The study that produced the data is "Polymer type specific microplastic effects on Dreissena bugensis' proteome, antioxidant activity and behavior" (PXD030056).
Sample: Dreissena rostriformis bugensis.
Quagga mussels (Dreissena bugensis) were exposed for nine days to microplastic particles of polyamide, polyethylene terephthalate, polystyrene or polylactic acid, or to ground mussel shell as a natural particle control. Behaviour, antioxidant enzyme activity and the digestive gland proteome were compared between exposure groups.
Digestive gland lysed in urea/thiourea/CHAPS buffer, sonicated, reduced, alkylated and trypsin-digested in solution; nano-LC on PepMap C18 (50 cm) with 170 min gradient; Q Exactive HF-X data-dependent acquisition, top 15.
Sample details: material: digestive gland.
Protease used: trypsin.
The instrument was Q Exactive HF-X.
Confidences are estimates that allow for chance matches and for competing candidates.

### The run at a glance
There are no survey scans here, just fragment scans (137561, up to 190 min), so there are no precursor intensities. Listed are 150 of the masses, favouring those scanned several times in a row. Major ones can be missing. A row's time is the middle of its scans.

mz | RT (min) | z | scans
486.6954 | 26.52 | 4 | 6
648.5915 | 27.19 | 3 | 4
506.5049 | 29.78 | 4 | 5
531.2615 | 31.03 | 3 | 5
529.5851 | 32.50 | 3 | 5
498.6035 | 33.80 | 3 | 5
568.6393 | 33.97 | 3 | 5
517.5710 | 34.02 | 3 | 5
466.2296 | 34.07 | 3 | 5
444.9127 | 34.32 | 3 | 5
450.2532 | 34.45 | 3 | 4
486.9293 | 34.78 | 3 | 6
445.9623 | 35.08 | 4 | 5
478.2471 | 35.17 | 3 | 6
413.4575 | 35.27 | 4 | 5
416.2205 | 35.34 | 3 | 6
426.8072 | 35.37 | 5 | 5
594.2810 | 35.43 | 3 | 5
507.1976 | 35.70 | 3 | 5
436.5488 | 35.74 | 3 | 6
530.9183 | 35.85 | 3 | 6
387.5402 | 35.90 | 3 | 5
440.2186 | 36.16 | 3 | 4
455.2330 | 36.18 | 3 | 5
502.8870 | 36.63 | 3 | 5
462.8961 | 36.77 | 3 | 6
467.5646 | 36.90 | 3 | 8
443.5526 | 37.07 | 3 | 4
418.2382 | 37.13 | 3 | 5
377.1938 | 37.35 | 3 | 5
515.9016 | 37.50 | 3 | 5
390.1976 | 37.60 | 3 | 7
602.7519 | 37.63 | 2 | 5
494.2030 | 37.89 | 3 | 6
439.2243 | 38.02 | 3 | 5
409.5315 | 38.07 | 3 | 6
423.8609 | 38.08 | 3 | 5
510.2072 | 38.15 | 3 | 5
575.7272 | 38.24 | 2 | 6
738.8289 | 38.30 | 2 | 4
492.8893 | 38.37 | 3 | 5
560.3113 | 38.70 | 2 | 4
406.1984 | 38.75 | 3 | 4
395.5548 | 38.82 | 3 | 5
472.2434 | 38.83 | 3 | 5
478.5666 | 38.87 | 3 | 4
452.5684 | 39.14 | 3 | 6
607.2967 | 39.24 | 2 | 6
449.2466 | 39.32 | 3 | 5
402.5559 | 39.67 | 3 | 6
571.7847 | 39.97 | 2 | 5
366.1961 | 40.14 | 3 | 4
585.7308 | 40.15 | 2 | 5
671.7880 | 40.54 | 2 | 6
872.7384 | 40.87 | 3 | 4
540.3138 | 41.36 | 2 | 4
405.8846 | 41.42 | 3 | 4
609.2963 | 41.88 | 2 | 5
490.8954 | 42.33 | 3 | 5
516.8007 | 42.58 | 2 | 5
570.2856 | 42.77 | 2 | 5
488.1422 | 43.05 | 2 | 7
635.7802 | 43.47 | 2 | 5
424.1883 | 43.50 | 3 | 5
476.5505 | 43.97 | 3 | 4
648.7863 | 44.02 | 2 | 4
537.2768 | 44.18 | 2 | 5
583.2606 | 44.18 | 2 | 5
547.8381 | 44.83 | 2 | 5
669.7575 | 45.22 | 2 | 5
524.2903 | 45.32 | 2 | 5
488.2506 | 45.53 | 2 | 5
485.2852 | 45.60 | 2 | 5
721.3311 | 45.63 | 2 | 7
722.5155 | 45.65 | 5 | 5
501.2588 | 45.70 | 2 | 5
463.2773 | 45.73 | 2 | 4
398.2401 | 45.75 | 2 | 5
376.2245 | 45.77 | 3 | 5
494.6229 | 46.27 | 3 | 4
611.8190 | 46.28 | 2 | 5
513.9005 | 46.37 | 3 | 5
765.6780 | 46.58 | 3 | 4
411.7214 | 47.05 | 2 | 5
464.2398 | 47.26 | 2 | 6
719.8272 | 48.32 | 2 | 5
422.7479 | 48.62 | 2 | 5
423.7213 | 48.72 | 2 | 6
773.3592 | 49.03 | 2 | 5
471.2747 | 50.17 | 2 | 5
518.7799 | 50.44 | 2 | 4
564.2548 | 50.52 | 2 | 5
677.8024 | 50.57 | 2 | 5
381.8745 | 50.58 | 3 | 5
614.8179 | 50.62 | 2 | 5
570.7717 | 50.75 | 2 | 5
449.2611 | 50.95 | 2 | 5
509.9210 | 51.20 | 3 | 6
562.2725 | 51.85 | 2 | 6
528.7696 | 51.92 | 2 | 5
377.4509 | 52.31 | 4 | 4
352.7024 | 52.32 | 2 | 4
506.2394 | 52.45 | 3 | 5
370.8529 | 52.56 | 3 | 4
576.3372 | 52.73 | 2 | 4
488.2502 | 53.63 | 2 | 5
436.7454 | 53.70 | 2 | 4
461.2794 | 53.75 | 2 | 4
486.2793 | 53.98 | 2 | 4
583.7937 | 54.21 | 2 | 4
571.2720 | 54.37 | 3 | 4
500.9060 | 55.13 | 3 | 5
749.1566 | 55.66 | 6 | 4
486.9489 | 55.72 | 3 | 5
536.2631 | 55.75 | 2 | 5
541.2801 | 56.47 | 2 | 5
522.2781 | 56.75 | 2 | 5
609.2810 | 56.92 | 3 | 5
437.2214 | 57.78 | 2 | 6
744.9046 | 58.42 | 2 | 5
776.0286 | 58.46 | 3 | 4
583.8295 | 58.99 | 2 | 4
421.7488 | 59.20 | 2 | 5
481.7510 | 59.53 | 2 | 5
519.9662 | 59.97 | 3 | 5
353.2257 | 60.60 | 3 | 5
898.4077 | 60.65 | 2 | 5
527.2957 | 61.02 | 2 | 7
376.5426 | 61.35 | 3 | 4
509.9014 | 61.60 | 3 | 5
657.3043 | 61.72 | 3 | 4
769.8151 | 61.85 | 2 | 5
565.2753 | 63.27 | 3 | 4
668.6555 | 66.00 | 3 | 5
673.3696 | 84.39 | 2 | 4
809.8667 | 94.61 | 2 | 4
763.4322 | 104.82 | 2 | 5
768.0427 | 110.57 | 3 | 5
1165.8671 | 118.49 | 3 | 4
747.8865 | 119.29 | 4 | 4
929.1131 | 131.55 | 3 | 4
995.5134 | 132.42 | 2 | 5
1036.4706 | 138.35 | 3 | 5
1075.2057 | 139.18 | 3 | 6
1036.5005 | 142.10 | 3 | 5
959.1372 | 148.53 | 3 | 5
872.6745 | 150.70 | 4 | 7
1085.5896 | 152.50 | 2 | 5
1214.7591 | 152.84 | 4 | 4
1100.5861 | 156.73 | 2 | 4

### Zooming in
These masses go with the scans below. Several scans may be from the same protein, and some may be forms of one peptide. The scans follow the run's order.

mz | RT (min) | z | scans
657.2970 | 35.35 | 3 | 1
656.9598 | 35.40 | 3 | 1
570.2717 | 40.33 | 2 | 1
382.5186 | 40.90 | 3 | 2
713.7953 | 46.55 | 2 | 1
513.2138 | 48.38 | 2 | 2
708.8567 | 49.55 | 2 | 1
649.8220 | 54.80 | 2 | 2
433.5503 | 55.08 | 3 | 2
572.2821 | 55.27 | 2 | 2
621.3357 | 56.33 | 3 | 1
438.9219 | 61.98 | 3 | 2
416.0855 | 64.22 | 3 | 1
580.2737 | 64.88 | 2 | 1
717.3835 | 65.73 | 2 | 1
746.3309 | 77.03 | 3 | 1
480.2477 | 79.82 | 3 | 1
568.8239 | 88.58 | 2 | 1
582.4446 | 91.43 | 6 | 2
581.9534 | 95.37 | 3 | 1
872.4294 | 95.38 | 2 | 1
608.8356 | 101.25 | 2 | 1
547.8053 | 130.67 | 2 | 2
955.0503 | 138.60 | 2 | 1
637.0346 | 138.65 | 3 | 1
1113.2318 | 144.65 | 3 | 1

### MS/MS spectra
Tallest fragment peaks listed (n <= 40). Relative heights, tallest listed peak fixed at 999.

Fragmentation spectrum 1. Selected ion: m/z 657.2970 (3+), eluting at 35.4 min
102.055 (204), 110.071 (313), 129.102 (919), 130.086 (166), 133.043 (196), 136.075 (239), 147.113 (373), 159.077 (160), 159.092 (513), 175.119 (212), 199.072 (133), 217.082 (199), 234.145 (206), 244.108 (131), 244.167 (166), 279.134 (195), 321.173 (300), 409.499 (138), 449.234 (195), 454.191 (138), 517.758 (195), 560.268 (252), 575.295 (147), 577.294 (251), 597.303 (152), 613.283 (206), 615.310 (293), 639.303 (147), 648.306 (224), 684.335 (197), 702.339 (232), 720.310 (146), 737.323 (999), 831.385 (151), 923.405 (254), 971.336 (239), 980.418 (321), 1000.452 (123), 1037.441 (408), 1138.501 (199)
Top hit: AGKGEATSETGGWC[Carbamidomethyl]QQSSK selected as M+1 - 99%
From: Uncharacterized protein (DPMN_107829, A0A9D4K7L8, Dreissena polymorpha)
What each peak is:
y6 737.32
y1-H2O 129.10
imm(W) 159.09
y9 1037.44
y1 147.11
y8 980.42
y3 321.17
b7 615.31
y7 923.41
y5-NH3 560.27
y5 577.29
b8 702.34
y2 234.15
imm(E) 102.06
SE internal 217.08
y10 1138.50
b8-H2O 684.34
imm(C(cam)) 133.04
y4 449.23
y1-NH3 130.09
TG internal 159.08
b7-H2O 597.30
b9 831.39
SE-H2O internal 199.07
GW internal 244.11

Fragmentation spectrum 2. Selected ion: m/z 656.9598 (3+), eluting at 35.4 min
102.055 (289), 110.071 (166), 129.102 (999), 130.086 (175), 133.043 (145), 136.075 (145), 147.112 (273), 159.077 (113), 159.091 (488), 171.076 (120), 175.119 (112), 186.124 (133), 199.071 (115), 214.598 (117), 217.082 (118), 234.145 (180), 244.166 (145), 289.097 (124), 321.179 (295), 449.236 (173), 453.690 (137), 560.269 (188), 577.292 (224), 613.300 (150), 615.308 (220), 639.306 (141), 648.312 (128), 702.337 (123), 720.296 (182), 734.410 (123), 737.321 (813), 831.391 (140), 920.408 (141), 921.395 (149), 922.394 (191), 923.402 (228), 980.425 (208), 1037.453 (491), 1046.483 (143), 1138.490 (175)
Top hit: AGKGEATSETGGWC[Carbamidomethyl]QQSSK - 99%
From: Uncharacterized protein (DPMN_107829, A0A9D4K7L8, Dreissena polymorpha)
What each peak is:
y1-H2O 129.10
y6 737.32
y9 1037.45
imm(W) 159.09
y3 321.18
imm(E) 102.06
y1 147.11
y7 923.40
y5 577.29
b7 615.31
y8 980.43
y5-NH3 560.27
y6-NH3 720.30
y2 234.15
y1-NH3 130.09
y10 1138.49
y4 449.24
imm(C(cam)) 133.04
b12 1046.48
b9 831.39
y7-NH3²⁺ 453.69
GK internal 186.12
C[Carbamidomethyl]Q internal 289.10
b8 702.34
SE internal 217.08
SE-H2O internal 199.07
TG internal 159.08

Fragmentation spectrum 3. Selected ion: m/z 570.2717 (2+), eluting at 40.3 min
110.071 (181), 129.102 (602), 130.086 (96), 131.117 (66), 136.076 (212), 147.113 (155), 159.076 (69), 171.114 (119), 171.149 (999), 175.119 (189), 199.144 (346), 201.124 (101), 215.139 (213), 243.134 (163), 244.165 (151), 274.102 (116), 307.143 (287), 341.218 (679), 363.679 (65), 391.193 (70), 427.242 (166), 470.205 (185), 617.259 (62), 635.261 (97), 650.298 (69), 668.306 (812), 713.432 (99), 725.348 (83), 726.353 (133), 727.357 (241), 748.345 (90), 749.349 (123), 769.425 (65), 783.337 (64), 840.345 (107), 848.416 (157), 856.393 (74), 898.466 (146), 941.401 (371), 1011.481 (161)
Top hit: VVTGDPTYC[Carbamidomethyl]K - 99%
From: VWFA domain-containing protein (DPMN_101874, A0A9D4LK65, Dreissena polymorpha)
What each peak is:
a2 171.15
y5 668.31
y1-H2O 129.10
y8 941.40
b2 199.14
y2 307.14
imm(Y) 136.08
y3 470.21
y1 147.11
TGD internal 274.10
VT internal 201.12
y1-NH3 130.09
y5-H2O 650.30
TG internal 159.08
y6 783.34

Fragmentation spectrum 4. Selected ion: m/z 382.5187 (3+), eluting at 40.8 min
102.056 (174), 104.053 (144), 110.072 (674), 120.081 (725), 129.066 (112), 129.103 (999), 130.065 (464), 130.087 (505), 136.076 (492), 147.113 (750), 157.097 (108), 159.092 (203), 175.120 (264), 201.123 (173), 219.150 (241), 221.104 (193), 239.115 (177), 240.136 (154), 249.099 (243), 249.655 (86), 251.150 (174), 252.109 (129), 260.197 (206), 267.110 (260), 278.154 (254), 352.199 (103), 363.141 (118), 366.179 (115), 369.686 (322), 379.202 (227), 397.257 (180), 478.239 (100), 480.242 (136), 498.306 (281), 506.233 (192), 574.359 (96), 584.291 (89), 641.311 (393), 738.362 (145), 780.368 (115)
Top hit: VEHNWTTMK - 90%
From: Uncharacterized protein (DPMN_121039, A0A9D4JP42, Dreissena polymorpha)
What each peak is:
y1-H2O 129.10
y1 147.11
imm(H) 110.07
y1-NH3 130.09
y2 278.15
y3 379.20
imm(W) 159.09
imm(E) 102.06
a2 201.12
imm(M) 104.05
y4 480.24
b3 366.18
y6 780.37

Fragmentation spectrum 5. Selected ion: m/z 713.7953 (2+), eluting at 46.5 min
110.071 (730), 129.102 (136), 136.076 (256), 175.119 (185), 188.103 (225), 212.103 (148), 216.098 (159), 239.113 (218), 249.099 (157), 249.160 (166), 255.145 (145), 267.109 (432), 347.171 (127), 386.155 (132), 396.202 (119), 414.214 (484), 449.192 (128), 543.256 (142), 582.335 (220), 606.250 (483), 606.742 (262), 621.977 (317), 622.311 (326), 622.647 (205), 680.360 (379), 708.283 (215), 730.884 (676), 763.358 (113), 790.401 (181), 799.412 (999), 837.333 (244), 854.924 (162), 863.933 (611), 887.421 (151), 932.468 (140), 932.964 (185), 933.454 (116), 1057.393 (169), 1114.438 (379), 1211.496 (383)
Top hit: NTPGGYEC[Carbamidomethyl]VC[Carbamidomethyl]NR - 99%
From: EGF-like domain-containing protein (DPMN_116503, A0A9D4KPJ8, Dreissena polymorpha)
What each peak is:
y10²⁺ 606.25
y10 1211.50
y9 1114.44
imm(Y) 136.08
y6 837.33
a2 188.10
y5 708.28
y1 175.12
b2 216.10
PGG internal 212.10
y3 449.19

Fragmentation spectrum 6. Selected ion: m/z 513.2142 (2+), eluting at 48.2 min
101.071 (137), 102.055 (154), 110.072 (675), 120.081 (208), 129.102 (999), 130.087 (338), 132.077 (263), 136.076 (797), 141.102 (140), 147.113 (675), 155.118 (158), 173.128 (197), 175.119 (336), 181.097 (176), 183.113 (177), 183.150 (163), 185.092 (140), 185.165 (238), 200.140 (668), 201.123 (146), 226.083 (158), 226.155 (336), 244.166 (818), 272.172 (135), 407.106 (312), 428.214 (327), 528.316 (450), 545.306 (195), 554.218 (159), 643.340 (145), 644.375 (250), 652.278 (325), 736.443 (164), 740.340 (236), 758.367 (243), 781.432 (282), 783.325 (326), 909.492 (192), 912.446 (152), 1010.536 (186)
Top hit: NQMC[Carbamidomethyl]DMVK - 90%
From: cellulase (DPMN_047839, A0A9D4D9L0, Dreissena polymorpha)
What each peak is:
y1-H2O 129.10
y1 147.11
y1-NH3 130.09
y6 783.33
y5 652.28
b2-NH3 226.08
imm(Q) 101.07
Likely also present: NINSTTGAHVELQR, charge 3, m/z 513.93; its peaks: y1 175.12, y4 545.31, y5 644.38, y6 781.43, y8 909.49, y9 1010.54

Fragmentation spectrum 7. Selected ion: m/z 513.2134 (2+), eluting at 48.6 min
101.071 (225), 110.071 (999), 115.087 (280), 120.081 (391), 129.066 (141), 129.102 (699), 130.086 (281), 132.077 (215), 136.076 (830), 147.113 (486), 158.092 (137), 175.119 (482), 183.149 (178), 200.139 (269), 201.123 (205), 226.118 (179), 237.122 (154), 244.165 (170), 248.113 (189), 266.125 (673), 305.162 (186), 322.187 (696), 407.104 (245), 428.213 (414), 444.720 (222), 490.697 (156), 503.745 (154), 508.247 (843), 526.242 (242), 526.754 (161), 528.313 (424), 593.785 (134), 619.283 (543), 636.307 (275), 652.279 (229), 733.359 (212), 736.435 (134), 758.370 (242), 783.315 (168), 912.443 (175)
Same precursor as scan 6 and at about the same time. Shared peaks include scan 6's y1, y5 and y6.
Top hit: NQMC[Carbamidomethyl]DMVK - 90%
From: cellulase (DPMN_047839, A0A9D4D9L0, Dreissena polymorpha)
What each peak is:
y1-H2O 129.10
y1 147.11
y1-NH3 130.09
y5 652.28
imm(Q) 101.07
y6 783.32
Likely also present: GAHIKEHDYYTPQGEFR, charge 4, m/z 512.75; its peaks: b2 129.07, y1 175.12, b3 266.13, y2 322.19, y4 508.25, y5 636.31, y6 733.36

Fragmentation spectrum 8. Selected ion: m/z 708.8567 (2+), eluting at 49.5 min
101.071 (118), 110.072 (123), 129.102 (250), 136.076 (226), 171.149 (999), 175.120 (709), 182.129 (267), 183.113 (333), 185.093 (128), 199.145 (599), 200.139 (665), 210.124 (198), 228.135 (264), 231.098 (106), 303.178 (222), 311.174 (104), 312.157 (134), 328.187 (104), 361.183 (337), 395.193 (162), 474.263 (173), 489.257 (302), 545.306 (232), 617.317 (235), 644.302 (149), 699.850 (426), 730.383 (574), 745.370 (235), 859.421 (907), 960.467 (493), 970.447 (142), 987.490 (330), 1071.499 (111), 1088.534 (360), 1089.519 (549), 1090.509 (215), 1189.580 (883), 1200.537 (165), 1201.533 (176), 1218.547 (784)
Top hit: QVTTQEGQDLAAR - 99%
From: VWFA domain-containing protein (DPMN_101874, A0A9D4LK65, Dreissena polymorpha)
What each peak is:
y8 859.42
y11 1189.58
y1 175.12
a2 200.14
y7 730.38
p-H2O²⁺ 699.85
y10 1088.53
y9 987.49
b2 228.14
y5 545.31
b2-H2O 210.12
y9-NH3 970.45
b3-NH3 312.16
a1 101.07
y10-NH3 1071.50
b3-H2O 311.17

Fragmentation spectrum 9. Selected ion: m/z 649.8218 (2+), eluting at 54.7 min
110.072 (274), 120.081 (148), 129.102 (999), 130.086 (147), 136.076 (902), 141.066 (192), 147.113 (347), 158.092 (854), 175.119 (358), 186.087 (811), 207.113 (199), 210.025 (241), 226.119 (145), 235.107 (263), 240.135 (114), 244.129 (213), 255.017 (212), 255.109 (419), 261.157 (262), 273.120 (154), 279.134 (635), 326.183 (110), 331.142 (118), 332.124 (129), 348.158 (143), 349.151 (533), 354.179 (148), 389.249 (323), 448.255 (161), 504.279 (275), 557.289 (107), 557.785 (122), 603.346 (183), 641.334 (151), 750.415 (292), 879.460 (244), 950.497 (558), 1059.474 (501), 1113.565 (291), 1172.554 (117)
Top hit: NAYAEFVDKNK - 99%
From: Uncharacterized protein (DPMN_121039, A0A9D4JP42, Dreissena polymorpha)
What each peak is:
y1-H2O 129.10
imm(Y) 136.08
a2 158.09
b2 186.09
y8 950.50
b3 349.15
y1 147.11
y3 389.25
y6 750.42
y9 1113.57
y4 504.28
AY internal 235.11
y2 261.16
y7 879.46
y2-NH3 244.13
AY-CO internal 207.11
y5 603.35
imm(F) 120.08
y1-NH3 130.09
AEF internal 348.16
b3-NH3 332.12
y9²⁺ M+1 557.79
b3-H2O 331.14
y9²⁺ 557.29

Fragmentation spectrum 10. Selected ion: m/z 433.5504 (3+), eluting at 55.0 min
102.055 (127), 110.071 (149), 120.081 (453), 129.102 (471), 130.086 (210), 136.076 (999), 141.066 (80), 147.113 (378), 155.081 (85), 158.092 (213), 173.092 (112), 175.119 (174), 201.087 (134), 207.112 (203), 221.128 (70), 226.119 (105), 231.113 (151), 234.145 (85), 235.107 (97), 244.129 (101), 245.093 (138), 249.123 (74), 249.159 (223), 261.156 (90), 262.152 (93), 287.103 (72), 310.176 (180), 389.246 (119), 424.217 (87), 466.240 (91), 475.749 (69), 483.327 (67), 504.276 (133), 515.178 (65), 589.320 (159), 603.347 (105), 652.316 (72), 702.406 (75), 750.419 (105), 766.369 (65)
Same neutral mass as scan 9, at another charge and at about the same time. The peaks in common include scan 9's y1, y2, y3, y4, y5 and y6.
Top hit: NAYAEFVDKNK - 99%
From: Uncharacterized protein (DPMN_121039, A0A9D4JP42, Dreissena polymorpha)
What each peak is:
imm(Y) 136.08
y1-H2O 129.10
imm(F) 120.08
y1 147.11
a2 158.09
y1-NH3 130.09
AY-CO internal 207.11
AE internal 201.09
y4 504.28
imm(E) 102.06
y3 389.25
AE-CO internal 173.09
y6 750.42
y5 603.35
y2-NH3 244.13
AY internal 235.11
y2 261.16
y8²⁺ 475.75

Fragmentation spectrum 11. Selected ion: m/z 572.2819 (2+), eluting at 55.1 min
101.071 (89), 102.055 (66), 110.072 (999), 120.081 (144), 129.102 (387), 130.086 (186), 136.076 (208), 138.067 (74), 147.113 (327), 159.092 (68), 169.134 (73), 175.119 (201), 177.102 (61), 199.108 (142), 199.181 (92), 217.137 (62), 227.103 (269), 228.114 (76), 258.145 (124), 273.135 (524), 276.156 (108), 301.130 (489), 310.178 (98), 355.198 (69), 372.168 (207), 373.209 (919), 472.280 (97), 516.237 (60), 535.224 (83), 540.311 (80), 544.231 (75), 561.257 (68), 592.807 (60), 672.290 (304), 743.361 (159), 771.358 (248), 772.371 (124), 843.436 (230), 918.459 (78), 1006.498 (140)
Top hit: HYGWQVPEK - 99%
From: Uncharacterized protein (DPMN_121039, A0A9D4JP42, Dreissena polymorpha)
What each peak is:
imm(H) 110.07
y3 373.21
a2 273.14
b2 301.13
y1-H2O 129.10
y1 147.11
b5 672.29
PE internal 227.10
b6 771.36
y7 843.44
imm(Y) 136.08
GWQ internal 372.17
y1-NH3 130.09
a6 743.36
PE-CO internal 199.11
y8 1006.50
y2-H2O 258.15
y2 276.16
y4 472.28
imm(Q) 101.07
b4 544.23
y3-H2O 355.20
imm(W) 159.09
imm(E) 102.06
a4 516.24

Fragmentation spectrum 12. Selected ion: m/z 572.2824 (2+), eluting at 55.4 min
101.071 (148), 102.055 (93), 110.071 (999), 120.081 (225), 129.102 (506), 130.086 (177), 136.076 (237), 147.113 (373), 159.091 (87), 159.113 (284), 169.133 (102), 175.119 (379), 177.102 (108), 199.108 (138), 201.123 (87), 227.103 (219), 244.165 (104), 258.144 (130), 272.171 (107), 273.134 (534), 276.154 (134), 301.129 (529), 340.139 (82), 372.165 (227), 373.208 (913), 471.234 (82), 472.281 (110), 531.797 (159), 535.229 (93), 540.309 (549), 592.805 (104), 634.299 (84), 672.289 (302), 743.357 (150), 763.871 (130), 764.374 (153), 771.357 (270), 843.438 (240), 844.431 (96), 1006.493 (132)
Same precursor as scan 11 and at about the same time. Recurring here: scan 11's b5, b6, y1, y2, y3, y4, y7 and y8.
Top hit: HYGWQVPEK - 99%
From: Uncharacterized protein (DPMN_121039, A0A9D4JP42, Dreissena polymorpha)
What each peak is:
imm(H) 110.07
y3 373.21
a2 273.13
b2 301.13
y1-H2O 129.10
y1 147.11
b5 672.29
b6 771.36
y7 843.44
imm(Y) 136.08
GWQ internal 372.17
PE internal 227.10
y1-NH3 130.09
a6 743.36
imm(Q) 101.07
PE-CO internal 199.11
y2 276.15
y8 1006.49
y2-H2O 258.14
y4 472.28
imm(E) 102.06
YGWQ internal 535.23
imm(W) 159.09
GWQV internal 471.23
b3-H2O 340.14

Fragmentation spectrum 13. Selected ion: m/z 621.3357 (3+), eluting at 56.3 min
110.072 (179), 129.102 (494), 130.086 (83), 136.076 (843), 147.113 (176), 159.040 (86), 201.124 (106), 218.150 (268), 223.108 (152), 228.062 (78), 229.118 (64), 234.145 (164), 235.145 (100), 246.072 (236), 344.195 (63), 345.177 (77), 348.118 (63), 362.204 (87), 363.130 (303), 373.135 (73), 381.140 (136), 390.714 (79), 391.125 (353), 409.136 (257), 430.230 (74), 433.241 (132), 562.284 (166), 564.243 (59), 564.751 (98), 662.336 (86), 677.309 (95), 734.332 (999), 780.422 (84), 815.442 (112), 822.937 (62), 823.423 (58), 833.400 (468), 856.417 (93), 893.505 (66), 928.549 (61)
Top hit: KLMHQAAILGHSIEDAK - 90%
From: Uncharacterized protein (DPMN_121039, A0A9D4JP42, Dreissena polymorpha)
What each peak is:
y1-H2O 129.10
y2 218.15
imm(H) 110.07
y1 147.11
y2-NH3 201.12
y8 856.42
y6 662.34
b7 780.42
y1-NH3 130.09
b7²⁺ 390.71
b8 893.51
b15²⁺ 822.94

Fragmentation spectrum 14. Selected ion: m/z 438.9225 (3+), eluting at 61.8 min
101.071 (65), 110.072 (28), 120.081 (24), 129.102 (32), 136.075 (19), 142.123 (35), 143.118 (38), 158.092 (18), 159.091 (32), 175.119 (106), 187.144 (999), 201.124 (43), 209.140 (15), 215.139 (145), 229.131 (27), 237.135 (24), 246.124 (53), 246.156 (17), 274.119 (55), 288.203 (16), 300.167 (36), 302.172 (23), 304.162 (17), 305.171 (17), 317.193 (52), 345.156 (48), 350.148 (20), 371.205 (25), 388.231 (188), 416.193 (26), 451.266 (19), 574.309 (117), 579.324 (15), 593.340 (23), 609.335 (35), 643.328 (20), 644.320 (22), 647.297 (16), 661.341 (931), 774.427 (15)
Top hit: HVVISGIPDHLK - 90%
From: VWFA domain-containing protein (DPMN_101874, A0A9D4LK65, Dreissena polymorpha)
What each peak is:
y5 609.34
y1-H2O 129.10
imm(H) 110.07
b2 237.14
b6 593.34
y5²⁺ 305.17
a2 209.14

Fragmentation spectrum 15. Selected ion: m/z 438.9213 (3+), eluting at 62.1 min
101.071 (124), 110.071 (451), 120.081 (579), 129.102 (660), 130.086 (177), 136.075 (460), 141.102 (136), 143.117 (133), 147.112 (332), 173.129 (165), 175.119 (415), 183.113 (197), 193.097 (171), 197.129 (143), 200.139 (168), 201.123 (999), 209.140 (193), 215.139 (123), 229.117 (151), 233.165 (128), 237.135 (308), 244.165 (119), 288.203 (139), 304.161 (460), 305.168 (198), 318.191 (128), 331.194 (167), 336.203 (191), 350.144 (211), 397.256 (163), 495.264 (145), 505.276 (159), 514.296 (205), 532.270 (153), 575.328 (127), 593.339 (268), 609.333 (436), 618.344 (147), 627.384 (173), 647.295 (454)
Same precursor as scan 14 and at about the same time. The peaks in common include that scan's b2, b6, y5 and y5²⁺.
Top hit: HVVISGIPDHLK - 99%
From: VWFA domain-containing protein (DPMN_101874, A0A9D4LK65, Dreissena polymorpha)
What each peak is:
y1-H2O 129.10
imm(H) 110.07
y5 609.33
y1 147.11
b2 237.14
b6 593.34
PDH internal 350.14
y5²⁺ 305.17
a2 209.14
b3 336.20
y1-NH3 130.09
y3 397.26
b3-H2O 318.19
b6-H2O 575.33

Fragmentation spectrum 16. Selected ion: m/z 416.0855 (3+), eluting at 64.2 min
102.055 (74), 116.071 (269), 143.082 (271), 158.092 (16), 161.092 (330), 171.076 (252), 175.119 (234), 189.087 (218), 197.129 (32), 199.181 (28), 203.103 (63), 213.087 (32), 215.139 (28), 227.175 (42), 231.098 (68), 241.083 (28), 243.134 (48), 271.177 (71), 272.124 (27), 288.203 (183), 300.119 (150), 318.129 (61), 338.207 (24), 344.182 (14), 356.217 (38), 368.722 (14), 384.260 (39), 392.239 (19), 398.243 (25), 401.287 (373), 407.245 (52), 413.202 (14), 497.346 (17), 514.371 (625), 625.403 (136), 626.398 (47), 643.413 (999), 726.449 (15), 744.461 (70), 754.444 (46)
Top hit: none found

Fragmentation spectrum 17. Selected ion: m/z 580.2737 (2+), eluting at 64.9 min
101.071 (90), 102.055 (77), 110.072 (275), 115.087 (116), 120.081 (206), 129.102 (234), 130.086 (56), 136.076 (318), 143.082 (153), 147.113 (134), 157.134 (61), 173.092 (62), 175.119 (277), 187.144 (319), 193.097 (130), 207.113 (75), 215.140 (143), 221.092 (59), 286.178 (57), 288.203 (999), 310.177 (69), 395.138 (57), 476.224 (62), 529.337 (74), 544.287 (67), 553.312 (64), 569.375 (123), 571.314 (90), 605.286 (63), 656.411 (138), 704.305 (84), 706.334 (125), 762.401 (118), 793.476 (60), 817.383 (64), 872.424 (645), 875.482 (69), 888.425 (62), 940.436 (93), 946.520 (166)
Top hit: AAEALC[Carbamidomethyl]YAYK - 99%
From: UDP-glucuronic acid decarboxylase 1 (DPMN_139098, A0A9D4G5P9, Dreissena polymorpha)
What each peak is:
imm(Y) 136.08
y1-H2O 129.10
b2 143.08
y1 147.11
a2 115.09
y5 704.31
imm(E) 102.06
y2 310.18
y4 544.29
y6 817.38
y7 888.43
y1-NH3 130.09

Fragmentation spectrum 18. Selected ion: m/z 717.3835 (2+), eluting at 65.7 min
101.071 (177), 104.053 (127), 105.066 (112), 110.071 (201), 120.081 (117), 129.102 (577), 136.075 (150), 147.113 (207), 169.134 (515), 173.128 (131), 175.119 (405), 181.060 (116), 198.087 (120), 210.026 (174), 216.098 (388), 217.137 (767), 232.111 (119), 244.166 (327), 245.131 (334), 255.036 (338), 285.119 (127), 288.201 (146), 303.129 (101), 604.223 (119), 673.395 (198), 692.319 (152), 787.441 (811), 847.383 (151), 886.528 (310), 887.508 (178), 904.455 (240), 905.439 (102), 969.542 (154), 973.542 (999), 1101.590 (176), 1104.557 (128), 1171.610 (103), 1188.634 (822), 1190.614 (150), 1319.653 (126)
Top hit: IMSQSVNSQAVLR selected as M+1 - 99%
From: GYF domain-containing protein (DPMN_120162, A0A9D4GJW4, Dreissena polymorpha)
What each peak is:
y9 973.54
y11 1188.63
y7 787.44
a2 217.14
y1 175.12
SQ internal 216.10
b2 245.13
y6 673.40
imm(Q) 101.07
y10 1101.59
b8 847.38
y2 288.20
SQS-H2O internal 285.12
imm(M) 104.05
y12 1319.65
SQ-H2O internal 198.09
y11-NH3 1171.61
SQS internal 303.13

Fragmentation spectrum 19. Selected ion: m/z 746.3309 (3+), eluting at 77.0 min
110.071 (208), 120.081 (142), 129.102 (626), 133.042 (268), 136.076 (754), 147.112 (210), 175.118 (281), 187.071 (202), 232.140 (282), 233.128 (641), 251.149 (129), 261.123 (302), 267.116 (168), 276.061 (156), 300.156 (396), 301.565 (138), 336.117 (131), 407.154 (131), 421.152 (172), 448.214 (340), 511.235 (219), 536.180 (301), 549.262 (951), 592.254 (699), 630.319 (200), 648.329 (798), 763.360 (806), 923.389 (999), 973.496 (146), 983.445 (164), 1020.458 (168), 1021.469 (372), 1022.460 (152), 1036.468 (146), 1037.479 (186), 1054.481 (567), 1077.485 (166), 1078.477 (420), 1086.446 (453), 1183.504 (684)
Top hit: LKGYDAYDGAPYC[Carbamidomethyl]DVTSEGR - 98%
From: Uncharacterized protein (DPMN_107829, A0A9D4K7L8, Dreissena polymorpha)
What each peak is:
y8 923.39
y5 549.26
y7 763.36
b6 648.33
imm(Y) 136.08
y10²⁺ 592.25
y10 1183.50
PY-CO internal 233.13
b10 1054.48
y9 1086.45
y4 448.21
PY internal 261.12
PYC[Carbamidomethyl]D internal 536.18
y2 232.14
y1 175.12
imm(C(cam)) 133.04
DA internal 187.07
b6-H2O 630.32
b10-H2O M+1 1037.48
PYC[Carbamidomethyl] internal 421.15
b9 983.45
b10-H2O 1036.47
GYDA internal 407.15
GYD internal 336.12

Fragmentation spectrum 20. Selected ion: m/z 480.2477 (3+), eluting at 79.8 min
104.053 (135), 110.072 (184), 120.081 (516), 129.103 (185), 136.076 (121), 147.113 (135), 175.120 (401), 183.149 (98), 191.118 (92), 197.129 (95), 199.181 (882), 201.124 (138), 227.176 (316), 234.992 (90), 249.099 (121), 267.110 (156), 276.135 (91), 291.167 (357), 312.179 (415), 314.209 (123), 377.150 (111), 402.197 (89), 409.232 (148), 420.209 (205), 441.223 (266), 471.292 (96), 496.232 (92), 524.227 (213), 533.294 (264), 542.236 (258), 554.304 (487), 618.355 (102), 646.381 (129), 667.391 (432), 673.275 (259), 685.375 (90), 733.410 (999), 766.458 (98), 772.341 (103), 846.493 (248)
Top hit: EHGAFMVLLEHR - 99%
From: Serine protease K12H4.7 (DPMN_153132, A0A9D4J924, Dreissena polymorpha)
What each peak is:
LL-CO internal 199.18
imm(F) 120.08
y4 554.30
y5 667.39
y2 312.18
y1 175.12
LL internal 227.18
y3 441.22
b6 673.28
b5 542.24
b5-H2O 524.23
imm(H) 110.07
b2 267.11
imm(M) 104.05
b2-H2O 249.10
b7 772.34
y6 766.46
GAF internal 276.14

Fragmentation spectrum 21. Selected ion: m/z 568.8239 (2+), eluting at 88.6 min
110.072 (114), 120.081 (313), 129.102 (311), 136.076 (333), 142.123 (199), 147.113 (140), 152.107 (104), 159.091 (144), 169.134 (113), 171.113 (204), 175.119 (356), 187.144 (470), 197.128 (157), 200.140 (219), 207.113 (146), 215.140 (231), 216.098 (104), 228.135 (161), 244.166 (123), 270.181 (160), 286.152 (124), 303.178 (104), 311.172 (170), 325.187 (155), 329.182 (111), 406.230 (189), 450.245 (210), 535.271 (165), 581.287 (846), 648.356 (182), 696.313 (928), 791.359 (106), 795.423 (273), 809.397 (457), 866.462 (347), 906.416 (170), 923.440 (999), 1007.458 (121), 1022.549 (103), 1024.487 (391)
Top hit: LGVAFIETSAK selected as M+1 - 99%
From: VWFA domain-containing protein (DPMN_101874, A0A9D4LK65, Dreissena polymorpha)
What each peak is:
y8 866.46
imm(F) 120.08
y1-H2O 129.10
y7 795.42
y2-H2O 200.14
b2 171.11
y4 406.23
y6 648.36
y5 535.27
GVA internal 228.14
b3 270.18
y1 147.11
y10 1022.55

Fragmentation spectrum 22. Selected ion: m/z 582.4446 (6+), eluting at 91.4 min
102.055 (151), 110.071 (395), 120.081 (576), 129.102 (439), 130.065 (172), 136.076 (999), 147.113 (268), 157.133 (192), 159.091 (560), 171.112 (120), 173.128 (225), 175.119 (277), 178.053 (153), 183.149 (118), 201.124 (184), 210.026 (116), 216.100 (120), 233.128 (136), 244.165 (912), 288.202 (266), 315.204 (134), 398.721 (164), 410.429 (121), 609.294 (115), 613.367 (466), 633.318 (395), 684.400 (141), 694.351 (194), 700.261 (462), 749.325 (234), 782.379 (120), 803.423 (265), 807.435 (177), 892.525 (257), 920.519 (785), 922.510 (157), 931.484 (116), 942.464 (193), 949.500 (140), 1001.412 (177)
Top hit: none found

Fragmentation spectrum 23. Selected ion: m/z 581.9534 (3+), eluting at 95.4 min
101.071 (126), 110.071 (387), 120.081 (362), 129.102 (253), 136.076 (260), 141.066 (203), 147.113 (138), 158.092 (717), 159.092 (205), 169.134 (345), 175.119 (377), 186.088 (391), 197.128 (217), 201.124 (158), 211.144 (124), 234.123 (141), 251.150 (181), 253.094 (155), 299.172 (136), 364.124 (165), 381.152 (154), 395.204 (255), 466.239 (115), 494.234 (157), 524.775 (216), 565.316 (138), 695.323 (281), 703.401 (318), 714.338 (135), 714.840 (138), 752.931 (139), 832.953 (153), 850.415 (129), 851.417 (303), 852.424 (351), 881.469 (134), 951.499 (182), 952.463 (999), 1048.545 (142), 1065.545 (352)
Top hit: NAIQDHIGSLNWGYR - 99%
From: Uncharacterized protein (DPMN_121039, A0A9D4JP42, Dreissena polymorpha)
What each peak is:
y8 952.46
a2 158.09
b2 186.09
imm(H) 110.07
y1 175.12
y9 1065.55
y5 695.32
imm(Y) 136.08
y3 395.20
imm(W) 159.09
HI internal 251.15
SL internal 201.12
IQDH internal 494.23
DH internal 253.09
QDH internal 381.15
y12-NH3²⁺ 714.84
b3 299.17
y12-H2O²⁺ 714.34
imm(Q) 101.07

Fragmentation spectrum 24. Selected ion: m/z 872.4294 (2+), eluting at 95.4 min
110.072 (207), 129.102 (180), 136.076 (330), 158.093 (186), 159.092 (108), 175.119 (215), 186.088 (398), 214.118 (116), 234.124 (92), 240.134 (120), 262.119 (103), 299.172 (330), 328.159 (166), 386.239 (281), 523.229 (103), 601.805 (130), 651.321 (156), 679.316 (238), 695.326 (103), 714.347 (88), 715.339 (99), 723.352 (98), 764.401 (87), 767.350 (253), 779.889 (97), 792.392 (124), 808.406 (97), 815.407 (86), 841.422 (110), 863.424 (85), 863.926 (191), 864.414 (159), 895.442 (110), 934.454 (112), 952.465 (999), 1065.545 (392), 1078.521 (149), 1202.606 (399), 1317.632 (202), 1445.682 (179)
Same neutral mass as scan 23, at another charge and at about the same time. Recurring here: that scan's b2, b3, y1, y5, y8 and y9.
Top hit: NAIQDHIGSLNWGYR - 99%
From: Uncharacterized protein (DPMN_121039, A0A9D4JP42, Dreissena polymorpha)
What each peak is:
y8 952.47
y10 1202.61
b2 186.09
y9 1065.55
imm(Y) 136.08
b3 299.17
b6 679.32
y1 175.12
imm(H) 110.07
y11 1317.63
p-NH3²⁺ 863.93
a2 158.09
y12 1445.68
a6 651.32
y10²⁺ 601.81
b7 792.39
y8-H2O 934.45
y7 895.44
imm(W) 159.09
y5 695.33
y12²⁺ 723.35
y6 808.41
y13²⁺ 779.89
y12-H2O²⁺ 714.35
a7 764.40
y14²⁺ 815.41
p-H2O²⁺ 863.42

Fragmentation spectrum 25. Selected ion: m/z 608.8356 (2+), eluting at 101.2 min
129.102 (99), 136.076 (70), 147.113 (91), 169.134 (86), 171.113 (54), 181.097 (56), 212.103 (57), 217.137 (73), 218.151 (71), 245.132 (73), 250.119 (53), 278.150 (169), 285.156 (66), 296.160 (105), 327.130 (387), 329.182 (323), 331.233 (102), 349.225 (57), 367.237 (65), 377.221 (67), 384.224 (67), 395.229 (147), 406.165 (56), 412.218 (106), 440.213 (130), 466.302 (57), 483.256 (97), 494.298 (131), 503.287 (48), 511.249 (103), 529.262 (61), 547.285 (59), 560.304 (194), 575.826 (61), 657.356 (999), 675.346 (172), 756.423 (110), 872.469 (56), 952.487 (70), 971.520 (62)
Top hit: LMVLEIDTGPK selected as M+1 - 60%
From: Protein kinase domain-containing protein (DPMN_131503, A0A9D4K214, Dreissena polymorpha), if the peptide is right
What each peak is:
y1-H2O 129.10
y1 147.11
a2 217.14
b2 245.13
y4-H2O 384.22
y8 872.47

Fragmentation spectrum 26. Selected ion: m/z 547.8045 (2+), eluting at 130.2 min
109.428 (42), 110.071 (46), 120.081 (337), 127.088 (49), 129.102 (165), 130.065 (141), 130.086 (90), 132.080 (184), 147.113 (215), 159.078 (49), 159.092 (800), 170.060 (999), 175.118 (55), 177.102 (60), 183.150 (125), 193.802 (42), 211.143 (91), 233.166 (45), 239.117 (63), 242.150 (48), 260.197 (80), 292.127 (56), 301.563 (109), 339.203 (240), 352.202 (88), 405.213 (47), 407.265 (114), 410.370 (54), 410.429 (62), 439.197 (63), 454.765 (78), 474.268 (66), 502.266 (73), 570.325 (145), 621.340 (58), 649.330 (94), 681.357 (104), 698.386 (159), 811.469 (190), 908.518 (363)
Top hit: WPLQYFLK - 99%
From: cellulase (DPMN_047839, A0A9D4D9L0, Dreissena polymorpha)
What each peak is:
imm(W) 159.09
y7 908.52
imm(F) 120.08
PLQ internal 339.20
y1 147.11
y6 811.47
y1-H2O 129.10
y5 698.39
y4 570.33
PL-CO internal 183.15
y3 407.27
y5-NH3 681.36
PLQYF internal 649.33
PL internal 211.14
y1-NH3 130.09
y2 260.20
y7²⁺ 454.77
PLQY internal 502.27
QYF internal 439.20
QY internal 292.13
LQ internal 242.15
LQY internal 405.21

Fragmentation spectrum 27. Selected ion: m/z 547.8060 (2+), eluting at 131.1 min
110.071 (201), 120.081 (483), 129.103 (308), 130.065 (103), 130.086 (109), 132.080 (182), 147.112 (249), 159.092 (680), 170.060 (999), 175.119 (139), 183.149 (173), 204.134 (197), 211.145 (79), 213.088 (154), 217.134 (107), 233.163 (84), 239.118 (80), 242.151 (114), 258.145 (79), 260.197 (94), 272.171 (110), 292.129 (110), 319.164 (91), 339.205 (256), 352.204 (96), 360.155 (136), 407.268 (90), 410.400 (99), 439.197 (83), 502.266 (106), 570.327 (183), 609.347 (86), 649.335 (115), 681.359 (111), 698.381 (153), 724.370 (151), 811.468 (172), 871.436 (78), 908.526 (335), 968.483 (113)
Same precursor as scan 26. Recurring here: that scan's y1, y2, y3, y4, y5, y6 and y7.
Top hit: WPLQYFLK - 99%
From: cellulase (DPMN_047839, A0A9D4D9L0, Dreissena polymorpha)
What each peak is:
imm(W) 159.09
imm(F) 120.08
y7 908.53
y1-H2O 129.10
PLQ internal 339.21
y1 147.11
y4 570.33
y6 811.47
y5 698.38
PLQYF internal 649.34
y5-NH3 681.36
y1-NH3 130.09
PLQY internal 502.27
y2 260.20
y3 407.27
QYF internal 439.20

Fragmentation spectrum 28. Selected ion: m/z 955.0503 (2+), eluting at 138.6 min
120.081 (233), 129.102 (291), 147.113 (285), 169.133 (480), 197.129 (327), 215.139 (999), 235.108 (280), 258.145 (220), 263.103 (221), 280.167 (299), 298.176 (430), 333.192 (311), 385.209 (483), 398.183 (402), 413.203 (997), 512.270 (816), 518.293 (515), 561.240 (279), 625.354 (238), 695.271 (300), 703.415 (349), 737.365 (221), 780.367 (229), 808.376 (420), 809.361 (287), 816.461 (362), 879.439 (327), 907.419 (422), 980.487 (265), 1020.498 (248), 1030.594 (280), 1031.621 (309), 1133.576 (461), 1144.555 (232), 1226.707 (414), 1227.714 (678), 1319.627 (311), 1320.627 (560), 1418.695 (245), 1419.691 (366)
Top hit: ALSPLQQQQLVLQIMAK - 60%
From: GYF domain-containing protein (DPMN_120162, A0A9D4GJW4, Dreissena polymorpha), if the peptide is right
What each peak is:
y6 703.42
y1-H2O 129.10
y1 147.11

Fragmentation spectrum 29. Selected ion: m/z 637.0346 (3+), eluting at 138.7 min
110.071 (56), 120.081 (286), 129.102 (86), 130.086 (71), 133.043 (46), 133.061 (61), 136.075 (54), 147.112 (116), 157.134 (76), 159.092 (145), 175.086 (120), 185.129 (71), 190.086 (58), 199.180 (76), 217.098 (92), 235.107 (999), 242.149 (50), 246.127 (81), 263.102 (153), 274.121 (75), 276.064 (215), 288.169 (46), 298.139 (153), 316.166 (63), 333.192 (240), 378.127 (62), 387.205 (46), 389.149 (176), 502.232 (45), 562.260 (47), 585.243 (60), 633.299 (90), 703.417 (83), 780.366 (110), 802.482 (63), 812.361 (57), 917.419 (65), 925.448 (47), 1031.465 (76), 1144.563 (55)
Top hit: ALSPLQQQQLVLQIMAK - 90%
From: GYF domain-containing protein (DPMN_120162, A0A9D4GJW4, Dreissena polymorpha)
What each peak is:
y1 147.11
y1-H2O 129.10
y6 703.42
a2 157.13
y1-NH3 130.09
b2 185.13
y7 802.48
Likely also present: DFDC[Carbamidomethyl]LIINHFANDWK, charge 3, m/z 636.63; its peaks: b2 263.10, y2 333.19, b3 378.13, y4 562.26, y5 633.30, y6 780.37, y8 1031.47

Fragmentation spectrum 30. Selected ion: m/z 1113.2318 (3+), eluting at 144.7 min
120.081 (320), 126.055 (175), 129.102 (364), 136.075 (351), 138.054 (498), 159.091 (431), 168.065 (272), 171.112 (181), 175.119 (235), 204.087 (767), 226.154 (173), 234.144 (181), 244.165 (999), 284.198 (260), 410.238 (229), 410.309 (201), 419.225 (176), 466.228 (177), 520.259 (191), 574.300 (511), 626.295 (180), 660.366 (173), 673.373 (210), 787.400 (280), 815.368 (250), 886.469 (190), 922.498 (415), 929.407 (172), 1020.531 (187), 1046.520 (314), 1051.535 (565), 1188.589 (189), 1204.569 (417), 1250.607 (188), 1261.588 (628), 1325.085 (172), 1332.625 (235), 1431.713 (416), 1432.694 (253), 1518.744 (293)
Top hit: KVAVFDYVEPTPIGTTWGLGGTC[Carbamidomethyl]VNVGC[Carbamidomethyl]IPK selected as M+2 - 90%
From: Uncharacterized protein (DPMN_121039, A0A9D4JP42, Dreissena polymorpha)
What each peak is:
y2 244.17
y12 1261.59
b9 1051.54
y5 574.30
imm(W) 159.09
y11 1204.57
y14 1431.71
b8 922.50
y1-H2O 129.10
imm(Y) 136.08
imm(F) 120.08
y9 1046.52
y7 787.40
y6 673.37
y8 886.47
VA internal 171.11
b6 660.37
y2-H2O 226.15

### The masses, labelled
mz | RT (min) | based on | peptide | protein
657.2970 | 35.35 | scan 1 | AGKGEATSETGGWC[Carbamidomethyl]QQSSK selected as M+1 | Uncharacterized protein (A0A9D4K7L8)
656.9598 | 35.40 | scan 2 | AGKGEATSETGGWC[Carbamidomethyl]QQSSK | Uncharacterized protein (A0A9D4K7L8)
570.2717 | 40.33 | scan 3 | VVTGDPTYC[Carbamidomethyl]K | VWFA domain-containing protein (A0A9D4LK65)
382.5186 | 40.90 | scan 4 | VEHNWTTMK | Uncharacterized protein (A0A9D4JP42)
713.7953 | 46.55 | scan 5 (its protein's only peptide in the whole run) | NTPGGYEC[Carbamidomethyl]VC[Carbamidomethyl]NR | EGF-like domain-containing protein (A0A9D4KPJ8) (rests on one peptide)
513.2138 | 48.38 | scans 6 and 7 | NQMC[Carbamidomethyl]DMVK | cellulase (A0A9D4D9L0)
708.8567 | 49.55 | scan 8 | QVTTQEGQDLAAR | VWFA domain-containing protein (A0A9D4LK65)
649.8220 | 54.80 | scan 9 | NAYAEFVDKNK | Uncharacterized protein (A0A9D4JP42)
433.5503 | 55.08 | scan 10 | NAYAEFVDKNK | Uncharacterized protein (A0A9D4JP42)
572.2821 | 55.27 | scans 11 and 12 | HYGWQVPEK | Uncharacterized protein (A0A9D4JP42)
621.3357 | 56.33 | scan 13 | KLMHQAAILGHSIEDAK | Uncharacterized protein (A0A9D4JP42)
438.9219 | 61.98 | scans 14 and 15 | HVVISGIPDHLK | VWFA domain-containing protein (A0A9D4LK65)
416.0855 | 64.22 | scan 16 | unknown | -
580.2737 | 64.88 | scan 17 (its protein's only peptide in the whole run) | AAEALC[Carbamidomethyl]YAYK | UDP-glucuronic acid decarboxylase 1 (A0A9D4G5P9) (rests on one peptide)
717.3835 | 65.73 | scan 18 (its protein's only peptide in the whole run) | IMSQSVNSQAVLR selected as M+1 | GYF domain-containing protein (A0A9D4GJW4) (rests on one peptide)
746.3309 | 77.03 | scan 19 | LKGYDAYDGAPYC[Carbamidomethyl]DVTSEGR | Uncharacterized protein (A0A9D4K7L8)
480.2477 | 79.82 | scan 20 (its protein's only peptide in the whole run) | EHGAFMVLLEHR | Serine protease K12H4.7 (A0A9D4J924) (rests on one peptide)
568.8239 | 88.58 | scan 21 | LGVAFIETSAK selected as M+1 | VWFA domain-containing protein (A0A9D4LK65)
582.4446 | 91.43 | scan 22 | unknown | -
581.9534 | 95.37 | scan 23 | NAIQDHIGSLNWGYR | Uncharacterized protein (A0A9D4JP42)
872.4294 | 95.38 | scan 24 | NAIQDHIGSLNWGYR | Uncharacterized protein (A0A9D4JP42)
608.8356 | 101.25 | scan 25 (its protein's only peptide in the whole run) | LMVLEIDTGPK selected as M+1 (uncertain) | Protein kinase domain-containing protein (A0A9D4K214), if the peptide is right (rests on one peptide)
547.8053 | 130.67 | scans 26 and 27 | WPLQYFLK | cellulase (A0A9D4D9L0)
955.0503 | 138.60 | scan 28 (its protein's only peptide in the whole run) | ALSPLQQQQLVLQIMAK (uncertain) | GYF domain-containing protein (A0A9D4GJW4), if the peptide is right (rests on one peptide)
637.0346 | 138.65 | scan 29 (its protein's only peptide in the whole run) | ALSPLQQQQLVLQIMAK | GYF domain-containing protein (A0A9D4GJW4) (rests on one peptide)
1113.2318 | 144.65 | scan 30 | KVAVFDYVEPTPIGTTWGLGGTC[Carbamidomethyl]VNVGC[Carbamidomethyl]IPK selected as M+2 | Uncharacterized protein (A0A9D4JP42)

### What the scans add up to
- Scans 1, 2 and 19: 2 peptides of Uncharacterized protein (DPMN_107829, A0A9D4K7L8, Dreissena polymorpha). These scans cover residues 62-80 and 125-144 of its 265 residues.
- Scans 3, 8, 14, 15 and 21: 4 peptides of VWFA domain-containing protein (DPMN_101874, A0A9D4LK65, Dreissena polymorpha). These scans cover residues 112-135, 197-208 and 306-315 of its 857 residues.
- Scans 4, 9, 10, 11, 12, 13, 23, 24 and 30: 6 peptides of Uncharacterized protein (DPMN_121039, A0A9D4JP42, Dreissena polymorpha). These scans cover residues 180-260 and 272-282 of its 284 residues.
- Scans 6, 7, 26 and 27: 2 peptides of cellulase (DPMN_047839, A0A9D4D9L0, Dreissena polymorpha). These scans cover residues 26-41 of its 85 residues.
- Scans 18 and 29: 2 peptides of GYF domain-containing protein (DPMN_120162, A0A9D4GJW4, Dreissena polymorpha). These scans cover residues 88-100 and 664-680 of its 1283 residues. Scan 28 may belong here too.